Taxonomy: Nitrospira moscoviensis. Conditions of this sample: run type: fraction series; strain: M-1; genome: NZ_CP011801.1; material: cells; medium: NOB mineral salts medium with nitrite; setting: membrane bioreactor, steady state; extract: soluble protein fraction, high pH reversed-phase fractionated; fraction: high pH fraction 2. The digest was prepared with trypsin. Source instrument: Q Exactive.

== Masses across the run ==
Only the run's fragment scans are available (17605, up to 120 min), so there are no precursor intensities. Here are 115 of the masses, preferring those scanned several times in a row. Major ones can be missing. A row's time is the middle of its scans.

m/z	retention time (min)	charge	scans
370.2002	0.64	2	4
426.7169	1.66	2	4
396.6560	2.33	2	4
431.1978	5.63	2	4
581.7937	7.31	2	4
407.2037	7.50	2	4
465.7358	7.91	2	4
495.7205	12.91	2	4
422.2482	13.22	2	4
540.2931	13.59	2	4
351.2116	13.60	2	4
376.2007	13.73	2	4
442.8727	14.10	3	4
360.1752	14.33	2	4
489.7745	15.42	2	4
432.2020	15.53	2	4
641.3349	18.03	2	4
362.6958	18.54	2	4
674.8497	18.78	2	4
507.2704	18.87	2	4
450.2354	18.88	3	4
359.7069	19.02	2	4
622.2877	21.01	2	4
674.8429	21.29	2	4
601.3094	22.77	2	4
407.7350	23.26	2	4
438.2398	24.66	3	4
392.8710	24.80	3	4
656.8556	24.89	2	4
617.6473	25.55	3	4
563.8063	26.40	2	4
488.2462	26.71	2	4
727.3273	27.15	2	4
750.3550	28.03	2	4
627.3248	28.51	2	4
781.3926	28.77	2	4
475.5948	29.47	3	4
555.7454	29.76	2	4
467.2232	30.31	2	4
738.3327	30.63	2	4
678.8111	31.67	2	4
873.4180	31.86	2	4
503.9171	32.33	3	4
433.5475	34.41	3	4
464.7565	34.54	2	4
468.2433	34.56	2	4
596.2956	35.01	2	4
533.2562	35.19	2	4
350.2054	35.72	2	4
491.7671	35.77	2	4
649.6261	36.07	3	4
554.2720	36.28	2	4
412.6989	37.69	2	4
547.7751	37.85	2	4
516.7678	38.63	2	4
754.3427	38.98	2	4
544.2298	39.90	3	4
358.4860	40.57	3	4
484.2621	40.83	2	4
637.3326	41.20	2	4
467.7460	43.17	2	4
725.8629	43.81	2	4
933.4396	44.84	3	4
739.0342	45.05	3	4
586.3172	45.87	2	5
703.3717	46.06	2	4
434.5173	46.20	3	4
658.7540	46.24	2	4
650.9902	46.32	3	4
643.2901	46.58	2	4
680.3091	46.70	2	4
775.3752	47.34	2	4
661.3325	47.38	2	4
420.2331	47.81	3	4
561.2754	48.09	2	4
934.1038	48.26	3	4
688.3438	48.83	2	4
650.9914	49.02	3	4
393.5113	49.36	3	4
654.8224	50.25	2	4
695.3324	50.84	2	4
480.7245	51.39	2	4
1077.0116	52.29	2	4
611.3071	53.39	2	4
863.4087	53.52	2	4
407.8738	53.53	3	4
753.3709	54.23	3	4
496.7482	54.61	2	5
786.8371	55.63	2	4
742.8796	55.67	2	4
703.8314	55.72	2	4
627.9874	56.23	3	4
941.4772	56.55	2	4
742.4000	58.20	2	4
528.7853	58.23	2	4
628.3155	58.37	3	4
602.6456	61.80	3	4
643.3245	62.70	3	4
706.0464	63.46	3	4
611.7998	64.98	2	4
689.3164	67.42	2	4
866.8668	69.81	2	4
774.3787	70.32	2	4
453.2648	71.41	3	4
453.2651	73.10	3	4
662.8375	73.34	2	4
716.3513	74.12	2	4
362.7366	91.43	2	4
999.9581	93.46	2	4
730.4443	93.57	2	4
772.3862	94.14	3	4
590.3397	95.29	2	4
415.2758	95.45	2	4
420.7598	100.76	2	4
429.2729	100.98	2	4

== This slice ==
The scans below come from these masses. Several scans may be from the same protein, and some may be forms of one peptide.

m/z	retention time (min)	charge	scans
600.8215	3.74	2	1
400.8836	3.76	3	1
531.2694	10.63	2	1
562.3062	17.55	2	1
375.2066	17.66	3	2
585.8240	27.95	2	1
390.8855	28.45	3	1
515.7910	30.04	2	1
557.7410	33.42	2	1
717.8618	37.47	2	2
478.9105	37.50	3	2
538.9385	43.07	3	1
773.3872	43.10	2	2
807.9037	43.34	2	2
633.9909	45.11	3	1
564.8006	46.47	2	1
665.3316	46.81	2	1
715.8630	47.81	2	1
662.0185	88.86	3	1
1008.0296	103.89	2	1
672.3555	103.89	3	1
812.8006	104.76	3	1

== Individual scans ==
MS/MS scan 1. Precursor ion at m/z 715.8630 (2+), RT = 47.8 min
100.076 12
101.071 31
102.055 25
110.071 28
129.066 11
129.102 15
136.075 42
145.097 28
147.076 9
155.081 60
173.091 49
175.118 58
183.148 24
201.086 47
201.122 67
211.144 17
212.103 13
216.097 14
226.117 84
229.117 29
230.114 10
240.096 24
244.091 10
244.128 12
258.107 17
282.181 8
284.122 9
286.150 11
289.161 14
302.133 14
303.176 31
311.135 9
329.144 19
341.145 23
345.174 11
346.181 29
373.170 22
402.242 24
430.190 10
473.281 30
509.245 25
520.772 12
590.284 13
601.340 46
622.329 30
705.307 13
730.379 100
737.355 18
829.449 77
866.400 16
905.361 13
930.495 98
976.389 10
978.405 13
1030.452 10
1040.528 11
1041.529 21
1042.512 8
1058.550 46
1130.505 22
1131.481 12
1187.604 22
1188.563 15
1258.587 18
Shortlist:
  ATAEQTVEQAVQR [0.99]
Ion assignments: Q immonium = 101.071 | E immonium = 102.055 | a2 = 145.097 | b2-H2O = 155.081 | b2 = 173.091 | y1 = 175.118 | internal AE = 201.086 | internal TV = 201.122 | internal QT-H2O = 212.103 | b3-H2O = 226.117 | internal QT = 230.114 | internal EQ-H2O = 240.096 | b3 = 244.128 | internal EQ = 258.107 | internal TAE-H2O = 284.122 | y2-NH3 = 286.150 | internal TAE = 302.133 | y2 = 303.176 | internal AEQ-H2O = 311.135 | internal AEQ = 329.144 | a4 = 345.174 | b4 = 373.170 | y3 = 402.242 | internal TAEQ = 430.190 | y4 = 473.281 | y9-H2O++ = 520.772 | y5 = 601.340 | y6 = 730.379 | y7 = 829.449 | y8 = 930.495 | y9-NH3 = 1041.529 | y9 = 1058.550 | y10 = 1187.604
Probable second peptide in the scan: VEQNYDHQTYEDLYGNR [z=3] - b2 = 229.117 | y2 = 289.161 | y3 = 346.181 | y4 = 509.245 | y5 = 622.329 | y6 = 737.355 | y7 = 866.400 | y9 = 1130.505

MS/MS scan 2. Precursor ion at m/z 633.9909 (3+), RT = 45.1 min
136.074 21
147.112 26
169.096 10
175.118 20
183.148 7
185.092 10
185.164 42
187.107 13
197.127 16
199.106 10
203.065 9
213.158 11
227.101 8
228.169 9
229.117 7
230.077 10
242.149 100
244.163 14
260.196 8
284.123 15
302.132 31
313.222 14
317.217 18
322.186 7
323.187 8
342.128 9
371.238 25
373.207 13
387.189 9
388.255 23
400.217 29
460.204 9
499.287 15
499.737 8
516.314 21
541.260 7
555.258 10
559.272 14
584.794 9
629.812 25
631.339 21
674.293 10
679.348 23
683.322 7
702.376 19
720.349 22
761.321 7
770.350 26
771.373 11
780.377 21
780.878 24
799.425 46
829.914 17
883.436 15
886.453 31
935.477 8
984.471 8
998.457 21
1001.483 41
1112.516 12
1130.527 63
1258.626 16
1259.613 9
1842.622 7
Shortlist:
  GALVSDVKEDSPADQAGLK [0.99]
Ion assignments: y1 = 147.112 | internal PA = 169.096 | internal SP = 185.092 | internal LV-CO = 185.164 | internal VS = 187.107 | internal SD = 203.065 | internal LV = 213.158 | internal VK = 228.169 | b3 = 242.149 | y2 = 260.196 | internal PAD = 284.123 | internal VSD = 302.132 | y3 = 317.217 | y4 = 388.255 | y8++ = 400.217 | internal KEDS = 460.204 | y5-NH3 = 499.287 | y5 = 516.314 | y12++ = 629.812 | y6 = 631.339 | y13++ = 679.348 | y7 = 702.376 | y15-H2O++ = 771.373 | y15++ = 780.377 | y15++ 13C = 780.878 | y8 = 799.425 | y16++ = 829.914 | y9 = 886.453 | y10-NH3 = 984.471 | y10 = 1001.483 | y11-H2O = 1112.516 | y11 = 1130.527 | y12 = 1258.626

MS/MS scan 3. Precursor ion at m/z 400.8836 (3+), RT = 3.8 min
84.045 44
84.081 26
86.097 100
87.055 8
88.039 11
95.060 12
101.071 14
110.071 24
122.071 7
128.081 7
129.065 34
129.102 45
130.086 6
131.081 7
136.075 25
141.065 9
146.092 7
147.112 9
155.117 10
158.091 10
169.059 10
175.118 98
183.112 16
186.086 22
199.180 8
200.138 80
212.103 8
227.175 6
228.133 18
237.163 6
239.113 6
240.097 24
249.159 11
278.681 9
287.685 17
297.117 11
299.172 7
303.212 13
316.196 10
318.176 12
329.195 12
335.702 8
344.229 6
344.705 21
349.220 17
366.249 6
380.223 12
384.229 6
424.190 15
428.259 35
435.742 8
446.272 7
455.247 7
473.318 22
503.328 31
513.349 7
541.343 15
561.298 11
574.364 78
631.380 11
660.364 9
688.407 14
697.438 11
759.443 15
Shortlist:
  QQGQAGGTGLKR [0.99]
Ion assignments: Q-NH3 immonium = 84.045 | K-NH3 immonium = 84.081 | L/I immonium = 86.097 | a1 = 101.071 | internal AG = 129.065 | y1-NH3 = 158.091 | y1 = 175.118 | internal QG = 186.086 | y3-NH3++ = 200.138 | y4++ = 237.163 | b2-H2O = 239.113 | b2-NH3 = 240.097 | y5-H2O++ = 278.681 | y5++ = 287.685 | b3-NH3 = 297.117 | y2 = 303.212 | y6++ = 316.196 | y7-H2O++ = 335.702 | y7++ = 344.705 | y8++ = 380.223 | b4-H2O = 424.190 | y9-NH3++ = 435.742 | y4 = 473.318 | y5 = 574.364 | y6 = 631.380 | y7 = 688.407 | y8 = 759.443
Probable second peptide in the scan: RATVIVDKNGK [z=3] - y1 = 147.112 | y3 = 318.176 | b4 = 428.259 | y4 = 446.272 | b5 = 541.343 | y5 = 561.298 | y6 = 660.364

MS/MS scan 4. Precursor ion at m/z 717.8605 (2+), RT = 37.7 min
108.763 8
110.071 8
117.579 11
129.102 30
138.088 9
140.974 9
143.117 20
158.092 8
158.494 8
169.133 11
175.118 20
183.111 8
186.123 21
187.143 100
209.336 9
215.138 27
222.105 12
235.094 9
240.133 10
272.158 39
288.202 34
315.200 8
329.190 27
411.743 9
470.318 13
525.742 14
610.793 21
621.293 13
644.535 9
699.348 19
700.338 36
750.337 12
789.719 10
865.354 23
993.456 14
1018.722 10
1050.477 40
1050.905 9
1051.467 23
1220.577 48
Shortlist:
  TIGLGKDEYEGPR [0.99]
Ion assignments: y1-NH3 = 158.092 | y1 = 175.118 | internal GK = 186.123 | a2 = 187.143 | b2 = 215.138 | b3 = 272.158 | y3 = 329.190 | y9++ = 525.742 | y11++ = 610.793 | y5 = 621.293 | y6 = 750.337 | y7 = 865.354 | y8 = 993.456 | y9 = 1050.477 | y11 = 1220.577

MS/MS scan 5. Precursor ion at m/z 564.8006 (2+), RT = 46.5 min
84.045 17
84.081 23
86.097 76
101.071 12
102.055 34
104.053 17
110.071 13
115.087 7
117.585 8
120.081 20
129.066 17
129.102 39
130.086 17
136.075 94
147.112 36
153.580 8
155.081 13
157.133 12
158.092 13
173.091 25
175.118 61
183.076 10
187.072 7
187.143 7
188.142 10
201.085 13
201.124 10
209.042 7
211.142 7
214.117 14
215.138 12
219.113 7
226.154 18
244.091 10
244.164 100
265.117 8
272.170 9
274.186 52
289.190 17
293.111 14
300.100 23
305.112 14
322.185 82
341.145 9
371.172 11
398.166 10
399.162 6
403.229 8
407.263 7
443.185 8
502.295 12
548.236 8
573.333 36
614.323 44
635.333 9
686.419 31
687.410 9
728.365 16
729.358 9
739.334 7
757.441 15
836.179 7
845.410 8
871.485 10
Shortlist:
  AGENALAVIDR [0.99]
Ion assignments: E-H2O immonium = 84.045 | L/I immonium = 86.097 | a2 = 101.071 | E immonium = 102.055 | b2 = 129.066 | y1-NH3 = 158.092 | y1 = 175.118 | y3 = 403.229 | b5 = 443.185 | y4 = 502.295 | y5 = 573.333 | y6 = 686.419 | y8 = 871.485

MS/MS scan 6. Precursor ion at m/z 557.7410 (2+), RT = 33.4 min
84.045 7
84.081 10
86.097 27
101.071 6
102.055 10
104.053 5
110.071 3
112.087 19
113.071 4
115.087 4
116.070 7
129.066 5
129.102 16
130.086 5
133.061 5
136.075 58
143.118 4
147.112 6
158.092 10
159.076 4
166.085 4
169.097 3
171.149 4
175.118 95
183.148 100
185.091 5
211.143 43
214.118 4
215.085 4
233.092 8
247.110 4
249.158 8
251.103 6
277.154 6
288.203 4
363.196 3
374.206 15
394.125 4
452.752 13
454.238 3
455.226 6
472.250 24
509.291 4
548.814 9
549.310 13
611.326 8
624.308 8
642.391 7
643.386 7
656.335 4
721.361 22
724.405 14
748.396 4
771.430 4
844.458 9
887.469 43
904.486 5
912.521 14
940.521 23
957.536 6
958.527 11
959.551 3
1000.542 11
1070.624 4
Shortlist:
  YDDPNFSTR [0.95]
Ion assignments: R-NH3 immonium = 112.087 | Y immonium = 136.075 | y1-NH3 = 158.092 | y1 = 175.118 | a2 = 251.103 | y3 = 363.196 | b3 = 394.125 | y5 = 624.308 | y6 = 721.361

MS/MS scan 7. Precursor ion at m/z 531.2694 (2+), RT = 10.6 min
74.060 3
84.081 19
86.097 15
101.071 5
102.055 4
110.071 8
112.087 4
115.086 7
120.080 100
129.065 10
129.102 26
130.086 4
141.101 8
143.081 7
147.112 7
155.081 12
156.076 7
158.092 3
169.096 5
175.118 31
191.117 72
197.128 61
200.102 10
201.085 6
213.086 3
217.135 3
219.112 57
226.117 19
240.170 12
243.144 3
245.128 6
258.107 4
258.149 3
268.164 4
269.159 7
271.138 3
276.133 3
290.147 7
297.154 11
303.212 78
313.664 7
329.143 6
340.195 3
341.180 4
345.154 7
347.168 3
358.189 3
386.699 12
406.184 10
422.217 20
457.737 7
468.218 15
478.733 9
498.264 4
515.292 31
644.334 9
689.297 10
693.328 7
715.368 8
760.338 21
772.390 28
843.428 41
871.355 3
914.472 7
Shortlist:
  FAAGAEPDKR [0.99]
Ion assignments: K-NH3 immonium = 84.081 | internal AG-CO = 101.071 | E immonium = 102.055 | R-NH3 immonium = 112.087 | internal AA-CO = 115.086 | F immonium = 120.080 | internal AG = 129.065 | internal AA = 143.081 | y1-NH3 = 158.092 | y1 = 175.118 | a2 = 191.117 | internal AAG = 200.102 | internal AE = 201.085 | internal PD = 213.086 | b2 = 219.112 | internal GAE = 258.107 | internal AAGA = 271.138 | b3 = 290.147 | y2 = 303.212 | y5-H2O++ = 313.664 | internal AGAE = 329.143 | internal PDK = 341.180 | b4 = 347.168 | y6++ = 358.189 | y7++ = 386.699 | y8++ = 422.217 | y9++ = 457.737 | y4-NH3 = 498.264 | y4 = 515.292 | y5 = 644.334 | y6 = 715.368 | y7 = 772.390 | y8 = 843.428 | y9 = 914.472

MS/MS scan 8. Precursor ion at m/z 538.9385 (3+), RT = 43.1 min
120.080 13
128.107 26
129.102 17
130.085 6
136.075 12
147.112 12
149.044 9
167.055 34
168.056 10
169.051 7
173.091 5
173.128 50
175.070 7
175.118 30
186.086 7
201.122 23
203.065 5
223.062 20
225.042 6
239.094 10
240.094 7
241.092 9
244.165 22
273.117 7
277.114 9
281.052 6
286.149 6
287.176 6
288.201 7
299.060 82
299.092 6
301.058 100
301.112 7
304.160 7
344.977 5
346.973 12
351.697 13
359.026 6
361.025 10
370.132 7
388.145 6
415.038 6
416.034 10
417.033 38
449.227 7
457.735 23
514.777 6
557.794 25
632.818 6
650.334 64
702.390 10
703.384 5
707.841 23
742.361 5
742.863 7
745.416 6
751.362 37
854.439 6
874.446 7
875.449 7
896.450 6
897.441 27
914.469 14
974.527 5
Shortlist:
  ISDGQSLPDELRER [0.99]
Ion assignments: a2 = 173.128 | y1 = 175.118 | b2 = 201.122 | internal GQS = 273.117 | y2-H2O = 286.149 | y4++ = 287.176 | internal DGQ = 301.112 | y2 = 304.160 | y5++ = 351.697 | internal SDGQ = 388.145 | y7-NH3++ = 449.227 | y7++ = 457.735 | y9++ = 557.794 | y11++ = 650.334 | y5 = 702.390 | y12++ = 707.841 | y13-H2O++ = 742.361 | y13-H2O++ 13C = 742.863 | y13++ = 751.362 | y7-H2O = 896.450 | y7-NH3 = 897.441 | y7 = 914.469

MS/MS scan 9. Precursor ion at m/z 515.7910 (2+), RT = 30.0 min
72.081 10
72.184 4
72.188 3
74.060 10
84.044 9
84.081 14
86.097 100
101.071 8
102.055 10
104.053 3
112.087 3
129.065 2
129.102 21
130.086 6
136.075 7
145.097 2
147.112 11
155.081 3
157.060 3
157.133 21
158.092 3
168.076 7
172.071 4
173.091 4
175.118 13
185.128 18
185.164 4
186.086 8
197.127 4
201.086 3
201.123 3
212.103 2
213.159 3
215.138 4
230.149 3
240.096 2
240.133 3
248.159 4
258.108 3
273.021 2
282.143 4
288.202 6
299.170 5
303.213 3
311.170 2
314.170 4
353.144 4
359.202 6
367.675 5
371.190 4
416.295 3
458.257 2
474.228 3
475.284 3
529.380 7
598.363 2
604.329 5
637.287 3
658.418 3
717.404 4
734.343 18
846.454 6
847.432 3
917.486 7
Shortlist:
  IAEIEQVTK [0.99]
Ion assignments: V immonium = 72.081 | T immonium = 74.060 | E-H2O immonium = 84.044 | K-NH3 immonium = 84.081 | L/I immonium = 86.097 | Q immonium = 101.071 | E immonium = 102.055 | y1-H2O = 129.102 | y1-NH3 = 130.086 | y1 = 147.112 | a2 = 157.133 | internal AE-CO = 173.091 | b2 = 185.128 | internal AE = 201.086 | internal VT = 201.123 | y2-H2O = 230.149 | internal EQ-H2O = 240.096 | y2 = 248.159 | internal EQ = 258.108 | b3 = 314.170 | internal IEQ = 371.190 | y4-NH3 = 458.257 | y4 = 475.284 | y5 = 604.329 | y6 = 717.404 | y7 = 846.454 | y8 = 917.486
Probable second peptide in the scan: QGIPYDSPR [z=2] - y1 = 175.118 | b2 = 186.086 | b3 = 299.170 | y3 = 359.202 | y4 = 474.228 | y5 = 637.287 | y6 = 734.343 | y7 = 847.432

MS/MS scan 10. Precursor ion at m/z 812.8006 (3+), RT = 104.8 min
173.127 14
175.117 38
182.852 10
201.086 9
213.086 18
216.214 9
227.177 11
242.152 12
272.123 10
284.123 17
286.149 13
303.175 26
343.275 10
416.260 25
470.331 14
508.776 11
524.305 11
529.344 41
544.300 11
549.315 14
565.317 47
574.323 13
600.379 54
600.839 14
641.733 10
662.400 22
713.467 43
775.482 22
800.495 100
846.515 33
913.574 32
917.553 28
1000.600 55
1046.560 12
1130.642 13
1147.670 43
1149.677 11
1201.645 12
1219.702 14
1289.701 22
Shortlist:
  LALNHLIAAETAAFSLSLALIQR [0.99]
Ion assignments: y1 = 175.117 | internal AE = 201.086 | internal AAE = 272.123 | y2-NH3 = 286.149 | y2 = 303.175 | y3 = 416.260 | y4 = 529.344 | b5 = 549.315 | b11-H2O++ = 565.317 | b11++ = 574.323 | y5 = 600.379 | b12-H2O++ = 600.839 | b6 = 662.400 | y6 = 713.467 | b7 = 775.482 | y7 = 800.495 | b8 = 846.515 | y8 = 913.574 | b9 = 917.553 | y9 = 1000.600 | y10-NH3 = 1130.642 | y10 = 1147.670 | b12-NH3 = 1201.645 | b13 = 1289.701

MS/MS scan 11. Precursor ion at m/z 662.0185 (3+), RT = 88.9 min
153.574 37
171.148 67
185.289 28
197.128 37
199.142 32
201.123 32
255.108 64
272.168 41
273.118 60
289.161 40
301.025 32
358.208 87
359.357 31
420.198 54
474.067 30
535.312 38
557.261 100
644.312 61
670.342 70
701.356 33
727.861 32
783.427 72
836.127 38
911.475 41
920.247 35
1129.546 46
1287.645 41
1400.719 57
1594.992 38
Shortlist:
  AGSGIVVLSASMQLLHMNR [0.99]
Ion assignments: internal VV-CO = 171.148 | internal VV = 199.142 | internal LS = 201.123 | b4-H2O = 255.108 | b4 = 273.118 | y2 = 289.161 | y3 = 420.198 | y4 = 557.261 | y11++ = 644.312 | y5 = 670.342 | y6 = 783.427 | y7 = 911.475 | y9 = 1129.546 | y11 = 1287.645 | y12 = 1400.719

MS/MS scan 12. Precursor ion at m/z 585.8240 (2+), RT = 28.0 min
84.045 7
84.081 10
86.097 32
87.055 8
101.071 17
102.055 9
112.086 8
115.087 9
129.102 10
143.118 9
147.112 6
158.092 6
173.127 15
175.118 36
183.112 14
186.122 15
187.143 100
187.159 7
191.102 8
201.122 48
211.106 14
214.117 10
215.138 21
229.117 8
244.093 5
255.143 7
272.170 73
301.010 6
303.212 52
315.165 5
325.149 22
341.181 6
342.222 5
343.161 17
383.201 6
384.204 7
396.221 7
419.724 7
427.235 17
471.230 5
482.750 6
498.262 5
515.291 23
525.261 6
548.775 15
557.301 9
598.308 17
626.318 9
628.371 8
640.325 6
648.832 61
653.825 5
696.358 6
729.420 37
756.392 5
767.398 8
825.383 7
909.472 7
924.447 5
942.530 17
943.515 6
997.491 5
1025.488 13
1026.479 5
Shortlist:
  EVNVTLPDKR [0.99]
Ion assignments: E-H2O immonium = 84.045 | K-NH3 immonium = 84.081 | L/I immonium = 86.097 | N immonium = 87.055 | a1 = 102.055 | R-NH3 immonium = 112.086 | y1-NH3 = 158.092 | y1 = 175.118 | a2 = 201.122 | b2-H2O = 211.106 | b2 = 229.117 | y2 = 303.212 | a3 = 315.165 | b3-H2O = 325.149 | internal PDK = 341.181 | b3 = 343.161 | y4-NH3 = 498.262 | y4 = 515.291 | b5-H2O = 525.261 | y5 = 628.371 | y6 = 729.420 | y8 = 942.530

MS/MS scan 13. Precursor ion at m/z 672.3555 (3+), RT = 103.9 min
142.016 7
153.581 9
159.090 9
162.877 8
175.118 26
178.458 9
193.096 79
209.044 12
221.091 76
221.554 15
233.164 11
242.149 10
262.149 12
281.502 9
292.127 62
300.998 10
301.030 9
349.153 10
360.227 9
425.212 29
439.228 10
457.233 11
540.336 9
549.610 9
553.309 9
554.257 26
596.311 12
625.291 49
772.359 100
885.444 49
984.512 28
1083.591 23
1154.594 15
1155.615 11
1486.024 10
Shortlist:
  GYAIGSAGLAAVVLFAEYSR [0.99]
Ion assignments: y1 = 175.118 | a2 = 193.096 | b2 = 221.091 | internal AIG = 242.149 | y2 = 262.149 | b3 = 292.127 | internal VLF = 360.227 | y3 = 425.212 | y4 = 554.257 | y5 = 625.291 | y6 = 772.359 | y7 = 885.444 | y8 = 984.512

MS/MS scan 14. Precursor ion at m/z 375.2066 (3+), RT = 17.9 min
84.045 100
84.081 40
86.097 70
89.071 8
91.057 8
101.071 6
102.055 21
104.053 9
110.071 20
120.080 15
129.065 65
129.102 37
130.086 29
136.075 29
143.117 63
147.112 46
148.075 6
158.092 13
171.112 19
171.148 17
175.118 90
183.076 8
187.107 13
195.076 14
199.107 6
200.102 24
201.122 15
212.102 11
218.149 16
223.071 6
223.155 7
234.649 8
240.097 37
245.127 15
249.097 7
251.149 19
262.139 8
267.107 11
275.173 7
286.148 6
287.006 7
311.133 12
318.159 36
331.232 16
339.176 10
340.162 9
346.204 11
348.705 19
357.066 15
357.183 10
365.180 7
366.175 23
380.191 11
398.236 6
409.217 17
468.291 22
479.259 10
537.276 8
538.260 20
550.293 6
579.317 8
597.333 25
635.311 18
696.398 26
Shortlist:
  EQAVVEHLAK [0.99]
Ion assignments: E-H2O immonium = 84.045 | K-NH3 immonium = 84.081 | L/I immonium = 86.097 | Q immonium = 101.071 | a1 = 102.055 | H immonium = 110.071 | y1-H2O = 129.102 | y1-NH3 = 130.086 | y1 = 147.112 | y2-NH3 = 201.122 | y2 = 218.149 | y4++ = 234.649 | b2-H2O = 240.097 | b3-H2O = 311.133 | y3 = 331.232 | y6++ = 348.705 | internal VEH = 366.175 | internal EHL = 380.191 | y7++ = 398.236 | y4 = 468.291 | internal VEHL = 479.259 | y5-H2O = 579.317 | y5 = 597.333 | y6 = 696.398

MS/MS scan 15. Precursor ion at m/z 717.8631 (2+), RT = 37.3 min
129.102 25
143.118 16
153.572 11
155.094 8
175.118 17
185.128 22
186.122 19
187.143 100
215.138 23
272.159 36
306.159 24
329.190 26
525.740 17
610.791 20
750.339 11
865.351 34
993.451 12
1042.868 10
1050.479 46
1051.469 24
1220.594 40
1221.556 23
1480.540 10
The same precursor as scan 4 and at about the same time. Shared peaks include that scan's y3, y6, y7, y8, y9, y9++, y11 and y11++.
Shortlist:
  TIGLGKDEYEGPR [0.99]
Ion assignments: y1 = 175.118 | internal GK = 186.122 | a2 = 187.143 | b2 = 215.138 | b3 = 272.159 | y3 = 329.190 | y9++ = 525.740 | y11++ = 610.791 | y6 = 750.339 | y7 = 865.351 | y8 = 993.451 | y9 = 1050.479 | y11 = 1220.594

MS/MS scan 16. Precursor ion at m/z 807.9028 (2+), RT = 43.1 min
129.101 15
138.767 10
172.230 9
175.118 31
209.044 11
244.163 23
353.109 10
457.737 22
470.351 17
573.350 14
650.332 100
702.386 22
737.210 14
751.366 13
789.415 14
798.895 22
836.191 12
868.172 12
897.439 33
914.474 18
Same neutral mass as scan 8, in a different charge state and at about the same time. The peaks in common include scan 8's y1, y5, y7, y7++, y11++ and y13++.
Shortlist:
  ISDGQSLPDELRER [0.90]
Ion assignments: y1 = 175.118 | y7++ = 457.737 | y4 = 573.350 | y11++ = 650.332 | y5 = 702.386 | y13++ = 751.366 | precursor-H2O++ = 798.895 | y7-NH3 = 897.439 | y7 = 914.474

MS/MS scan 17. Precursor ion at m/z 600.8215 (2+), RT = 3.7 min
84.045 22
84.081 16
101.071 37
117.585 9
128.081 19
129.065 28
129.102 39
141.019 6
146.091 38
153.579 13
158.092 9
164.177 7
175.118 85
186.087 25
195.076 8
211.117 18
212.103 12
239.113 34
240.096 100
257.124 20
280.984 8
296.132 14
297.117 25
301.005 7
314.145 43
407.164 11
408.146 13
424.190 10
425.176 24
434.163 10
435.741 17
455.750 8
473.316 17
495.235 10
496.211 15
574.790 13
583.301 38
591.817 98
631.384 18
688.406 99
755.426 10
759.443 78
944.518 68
Same neutral mass as scan 3, in a different charge state and at about the same time. Shared peaks include that scan's y1, y4, y6, y7 and y8.
Shortlist:
  QQGQAGGTGLKR [0.99]
Ion assignments: Q-NH3 immonium = 84.045 | K-NH3 immonium = 84.081 | a1 = 101.071 | internal AG = 129.065 | y1-NH3 = 158.092 | y1 = 175.118 | internal QG = 186.087 | b2-H2O = 239.113 | b2-NH3 = 240.096 | b2 = 257.124 | b3-H2O = 296.132 | b3-NH3 = 297.117 | b3 = 314.145 | b4-H2O = 424.190 | b4-NH3 = 425.176 | y9-NH3++ = 435.741 | y4 = 473.316 | b5-NH3 = 496.211 | precursor-H2O++ = 591.817 | y6 = 631.384 | y7 = 688.406 | y8 = 759.443 | y10 = 944.518

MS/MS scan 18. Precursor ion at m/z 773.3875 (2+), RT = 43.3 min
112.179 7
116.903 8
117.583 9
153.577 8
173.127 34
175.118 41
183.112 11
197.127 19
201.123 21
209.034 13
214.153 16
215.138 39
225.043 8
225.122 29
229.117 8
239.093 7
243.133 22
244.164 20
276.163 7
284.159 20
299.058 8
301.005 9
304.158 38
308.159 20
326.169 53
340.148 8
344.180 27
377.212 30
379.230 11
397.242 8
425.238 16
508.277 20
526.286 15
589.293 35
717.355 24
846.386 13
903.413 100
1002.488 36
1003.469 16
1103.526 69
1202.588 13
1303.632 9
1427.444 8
Shortlist:
  ELTVTVGEQPDTTR [0.99]
Ion assignments: internal TV-CO = 173.127 | y1 = 175.118 | internal TV-H2O = 183.112 | internal TV = 201.123 | a2 = 215.138 | b2-H2O = 225.122 | b2 = 243.133 | y2 = 276.163 | b3-H2O = 326.169 | b3 = 344.180 | y3 = 377.212 | b4-H2O = 425.238 | b5-H2O = 526.286 | y5 = 589.293 | y6 = 717.355 | y7 = 846.386 | y8 = 903.413 | y9 = 1002.488 | y10 = 1103.526 | y11 = 1202.588 | y12 = 1303.632

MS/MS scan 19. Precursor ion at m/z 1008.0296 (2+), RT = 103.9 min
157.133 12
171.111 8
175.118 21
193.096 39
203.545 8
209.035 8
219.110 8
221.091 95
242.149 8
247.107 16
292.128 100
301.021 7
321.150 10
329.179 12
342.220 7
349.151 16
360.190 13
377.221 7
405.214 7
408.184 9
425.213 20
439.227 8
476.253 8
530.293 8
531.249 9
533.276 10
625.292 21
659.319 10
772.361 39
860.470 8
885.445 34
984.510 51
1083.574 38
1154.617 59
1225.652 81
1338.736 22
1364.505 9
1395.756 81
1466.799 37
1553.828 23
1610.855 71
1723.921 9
The same neutral mass as scan 13, at another charge and at about the same time. Recurring here: scan 13's b2, b3, y1, y3, y5, y6, y7 and y8.
Shortlist:
  GYAIGSAGLAAVVLFAEYSR [0.99]
Ion assignments: internal IG = 171.111 | y1 = 175.118 | a2 = 193.096 | internal FA = 219.110 | b2 = 221.091 | internal AIG = 242.149 | b3 = 292.128 | internal AIGS = 329.179 | b4 = 405.214 | y3-NH3 = 408.184 | y3 = 425.213 | b6-H2O = 531.249 | y5 = 625.292 | b8-H2O = 659.319 | y6 = 772.361 | y7 = 885.445 | y8 = 984.510 | y9 = 1083.574 | y10 = 1154.617 | y11 = 1225.652 | y12 = 1338.736 | y13 = 1395.756 | y14 = 1466.799 | y15 = 1553.828 | y16 = 1610.855 | y17 = 1723.921

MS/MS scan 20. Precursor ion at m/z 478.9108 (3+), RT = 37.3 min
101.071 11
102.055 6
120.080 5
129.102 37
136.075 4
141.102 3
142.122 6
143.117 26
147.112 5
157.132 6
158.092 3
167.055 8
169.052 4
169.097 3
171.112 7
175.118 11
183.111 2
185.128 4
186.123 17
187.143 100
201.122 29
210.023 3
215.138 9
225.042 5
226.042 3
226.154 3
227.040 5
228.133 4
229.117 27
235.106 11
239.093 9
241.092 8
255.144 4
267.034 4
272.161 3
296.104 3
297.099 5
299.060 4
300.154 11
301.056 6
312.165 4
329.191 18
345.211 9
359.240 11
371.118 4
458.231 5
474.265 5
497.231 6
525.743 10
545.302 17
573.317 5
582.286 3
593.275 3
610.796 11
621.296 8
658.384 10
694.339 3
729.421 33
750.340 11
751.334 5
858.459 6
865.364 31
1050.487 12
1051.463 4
Same neutral mass as scan 15, at another charge and at about the same time. Shared peaks include that scan's b3, y1, y3, y6, y7, y9, y9++ and y11++.
Shortlist:
  TIGLGKDEYEGPR [0.99]
Ion assignments: E immonium = 102.055 | Y immonium = 136.075 | y1-NH3 = 158.092 | y1 = 175.118 | a2 = 187.143 | b2 = 215.138 | internal GLG = 228.133 | y2-NH3 = 255.144 | b3 = 272.161 | y3-NH3 = 312.165 | y3 = 329.191 | y4 = 458.231 | y8++ = 497.231 | y9++ = 525.743 | b11++ = 582.286 | y11++ = 610.796 | y5 = 621.296 | y6 = 750.340 | y7 = 865.364 | y9 = 1050.487
Probable second peptide in the scan: VEAIADAIR [z=2] - b2 = 229.117 | b3 = 300.154 | y3 = 359.240 | y4 = 474.265 | y5 = 545.302 | y6 = 658.384 | y7 = 729.421 | y8 = 858.459

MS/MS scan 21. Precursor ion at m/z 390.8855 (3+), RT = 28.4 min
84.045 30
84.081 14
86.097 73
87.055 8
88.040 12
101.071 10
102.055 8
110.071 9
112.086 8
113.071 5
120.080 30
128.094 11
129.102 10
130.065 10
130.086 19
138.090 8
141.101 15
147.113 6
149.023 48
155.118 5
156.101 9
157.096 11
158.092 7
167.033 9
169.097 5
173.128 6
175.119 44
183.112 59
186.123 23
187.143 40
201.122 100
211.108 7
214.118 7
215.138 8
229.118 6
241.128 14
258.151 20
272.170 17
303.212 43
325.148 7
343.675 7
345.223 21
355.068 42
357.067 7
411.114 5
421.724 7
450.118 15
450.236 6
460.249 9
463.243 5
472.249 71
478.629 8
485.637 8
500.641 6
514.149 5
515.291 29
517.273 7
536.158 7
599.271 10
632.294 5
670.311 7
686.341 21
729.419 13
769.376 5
The same neutral mass as scan 12, in a different charge state and at about the same time. Shared peaks include scan 12's b2, y1, y2, y4 and y6.
Shortlist:
  EVNVTLPDKR [0.99]
Ion assignments: E-H2O immonium = 84.045 | K-NH3 immonium = 84.081 | L/I immonium = 86.097 | N immonium = 87.055 | D immonium = 88.040 | a1 = 102.055 | R-NH3 immonium = 112.086 | y1-NH3 = 158.092 | y1 = 175.119 | a2 = 201.122 | b2-H2O = 211.108 | b2 = 229.118 | y4++ = 258.151 | y2 = 303.212 | b3-H2O = 325.148 | y4 = 515.291 | y6 = 729.419

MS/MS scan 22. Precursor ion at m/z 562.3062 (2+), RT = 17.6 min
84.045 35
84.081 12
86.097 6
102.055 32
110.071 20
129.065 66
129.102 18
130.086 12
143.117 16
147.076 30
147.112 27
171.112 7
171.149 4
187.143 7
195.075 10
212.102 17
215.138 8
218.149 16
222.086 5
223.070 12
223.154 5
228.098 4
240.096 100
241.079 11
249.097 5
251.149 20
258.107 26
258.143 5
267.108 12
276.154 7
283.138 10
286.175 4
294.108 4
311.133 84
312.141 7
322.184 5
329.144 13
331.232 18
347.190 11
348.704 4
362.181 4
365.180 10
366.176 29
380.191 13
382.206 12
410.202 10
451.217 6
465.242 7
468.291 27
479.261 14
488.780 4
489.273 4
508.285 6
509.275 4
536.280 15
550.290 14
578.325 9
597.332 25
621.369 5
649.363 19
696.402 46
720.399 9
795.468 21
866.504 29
Same neutral mass as scan 14, in a different charge state and at about the same time. The peaks in common include that scan's y1, y2, y3, y4, y5, y6 and y6++.
Shortlist:
  EQAVVEHLAK [0.99]
Ion assignments: E-H2O immonium = 84.045 | K-NH3 immonium = 84.081 | L/I immonium = 86.097 | a1 = 102.055 | H immonium = 110.071 | y1-H2O = 129.102 | y1-NH3 = 130.086 | internal AV-CO = 143.117 | y1 = 147.112 | internal AV = 171.112 | y2 = 218.149 | internal HL-CO = 223.154 | b2-H2O = 240.096 | b2-NH3 = 241.079 | internal EH-H2O = 249.097 | internal HL = 251.149 | b2 = 258.107 | internal EH = 267.108 | b3-H2O = 311.133 | internal HLA = 322.184 | b3 = 329.144 | y3 = 331.232 | y6++ = 348.704 | internal EHL-H2O = 362.181 | internal VEH = 366.176 | internal EHL = 380.191 | b4-H2O = 410.202 | internal VVEH = 465.242 | y4 = 468.291 | internal VEHL = 479.261 | y9-H2O++ = 488.780 | y9-NH3++ = 489.273 | y5 = 597.332 | y6 = 696.402 | y7 = 795.468 | y8 = 866.504

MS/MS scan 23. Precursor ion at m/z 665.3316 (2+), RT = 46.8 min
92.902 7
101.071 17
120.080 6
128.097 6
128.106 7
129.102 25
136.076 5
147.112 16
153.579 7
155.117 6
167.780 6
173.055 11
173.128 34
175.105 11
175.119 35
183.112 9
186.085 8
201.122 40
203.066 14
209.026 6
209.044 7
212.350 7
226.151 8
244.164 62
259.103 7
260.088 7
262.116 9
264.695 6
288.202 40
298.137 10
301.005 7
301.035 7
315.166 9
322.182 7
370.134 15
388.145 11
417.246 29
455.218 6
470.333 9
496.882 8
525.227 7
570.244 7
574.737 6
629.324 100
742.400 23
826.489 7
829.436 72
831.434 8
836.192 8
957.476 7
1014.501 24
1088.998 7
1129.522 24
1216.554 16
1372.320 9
Against scan 16, the neutral mass is about 285.14 Da lighter. Recurring here: scan 16's y1. Shifted by that mass: that scan's y4 to 288.202 (y2 here), y5 to 417.246 (y3 here), y7 to 629.324 (y5 here).
Shortlist:
  ISDGQSLPDELR [0.99]
Ion assignments: Q immonium = 101.071 | internal DG = 173.055 | a2 = 173.128 | y1 = 175.119 | b2-H2O = 183.112 | internal GQ = 186.085 | b2 = 201.122 | internal SD = 203.066 | internal SDG = 260.088 | y2 = 288.202 | b3-H2O = 298.137 | internal SDGQ = 388.145 | y3 = 417.246 | b6-H2O = 570.244 | y5 = 629.324 | y6 = 742.400 | y7 = 829.436

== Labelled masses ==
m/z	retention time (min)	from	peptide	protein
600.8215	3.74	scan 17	QQGQAGGTGLKR	Putative Response regulator, CheY like (Modular protein) (A0A0K2GE55)
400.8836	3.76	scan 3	QQGQAGGTGLKR	Putative Response regulator, CheY like (Modular protein) (A0A0K2GE55)
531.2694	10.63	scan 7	FAAGAEPDKR	NAD-dependent epimerase/dehydratase (A0A0K2GFS2)
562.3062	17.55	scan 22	EQAVVEHLAK	HTH luxR-type domain-containing protein (A0A0K2GFT1)
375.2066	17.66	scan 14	EQAVVEHLAK	HTH luxR-type domain-containing protein (A0A0K2GFT1)
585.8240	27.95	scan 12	EVNVTLPDKR	Putative periplasmic serine endoprotease DegP-like (A0A0K2G6R1)
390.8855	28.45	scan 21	EVNVTLPDKR	Putative periplasmic serine endoprotease DegP-like (A0A0K2G6R1)
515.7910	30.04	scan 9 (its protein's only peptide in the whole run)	IAEIEQVTK	purB (rests on one peptide)
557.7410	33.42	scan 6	YDDPNFSTR	3-hydroxyacid dehydrogenase (A0A0K2GK06)
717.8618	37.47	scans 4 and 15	TIGLGKDEYEGPR	NAD-dependent epimerase/dehydratase (A0A0K2GFS2)
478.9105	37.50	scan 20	TIGLGKDEYEGPR	NAD-dependent epimerase/dehydratase (A0A0K2GFS2)
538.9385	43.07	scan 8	ISDGQSLPDELRER	Putative periplasmic serine endoprotease DegP-like (A0A0K2G6R1)
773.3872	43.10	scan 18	ELTVTVGEQPDTTR	Putative periplasmic serine endoprotease DegP-like (A0A0K2G6R1)
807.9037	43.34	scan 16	ISDGQSLPDELRER	Putative periplasmic serine endoprotease DegP-like (A0A0K2G6R1)
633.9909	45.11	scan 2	GALVSDVKEDSPADQAGLK	Putative periplasmic serine endoprotease DegP-like (A0A0K2G6R1)
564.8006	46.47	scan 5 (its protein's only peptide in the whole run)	AGENALAVIDR	cusA (rests on one peptide)
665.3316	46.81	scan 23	ISDGQSLPDELR	Putative periplasmic serine endoprotease DegP-like (A0A0K2G6R1)
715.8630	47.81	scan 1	ATAEQTVEQAVQR	Putative Response regulator, CheY like (Modular protein) (A0A0K2GE55)
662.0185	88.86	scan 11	AGSGIVVLSASMQLLHMNR	HTH luxR-type domain-containing protein (A0A0K2GFT1)
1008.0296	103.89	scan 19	GYAIGSAGLAAVVLFAEYSR	hppA
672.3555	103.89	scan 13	GYAIGSAGLAAVVLFAEYSR	hppA
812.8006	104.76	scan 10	LALNHLIAAETAAFSLSLALIQR	3-hydroxyacid dehydrogenase (A0A0K2GK06)

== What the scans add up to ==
- Scans 1, 3 and 17: 2 peptides of Putative Response regulator, CheY like (Modular protein) (NITMOv2_2469, A0A0K2GE55). These scans cover residues 123-134 and 342-354 of its 382 residues.
- Scans 2, 8, 12, 16, 18, 21 and 23: 5 peptides of Putative periplasmic serine endoprotease DegP-like (NITMOv2_0222, A0A0K2G6R1). These scans cover residues 73-86, 139-148, 313-331 and 375-388 of its 492 residues.
- Scans 4, 7, 15 and 20: 2 peptides of NAD-dependent epimerase/dehydratase (NITMOv2_3409, A0A0K2GFS2). These scans cover residues 261-270 and 305-317 of its 342 residues.
- Scans 6 and 10: 2 peptides of 3-hydroxyacid dehydrogenase (NITMOv2_4821, A0A0K2GK06). These scans cover residues 169-191 and 225-233 of its 289 residues.
- Scans 11, 14 and 22: 2 peptides of HTH luxR-type domain-containing protein (NITMOv2_3419, A0A0K2GFT1). These scans cover residues 19-37 and 149-158 of its 202 residues.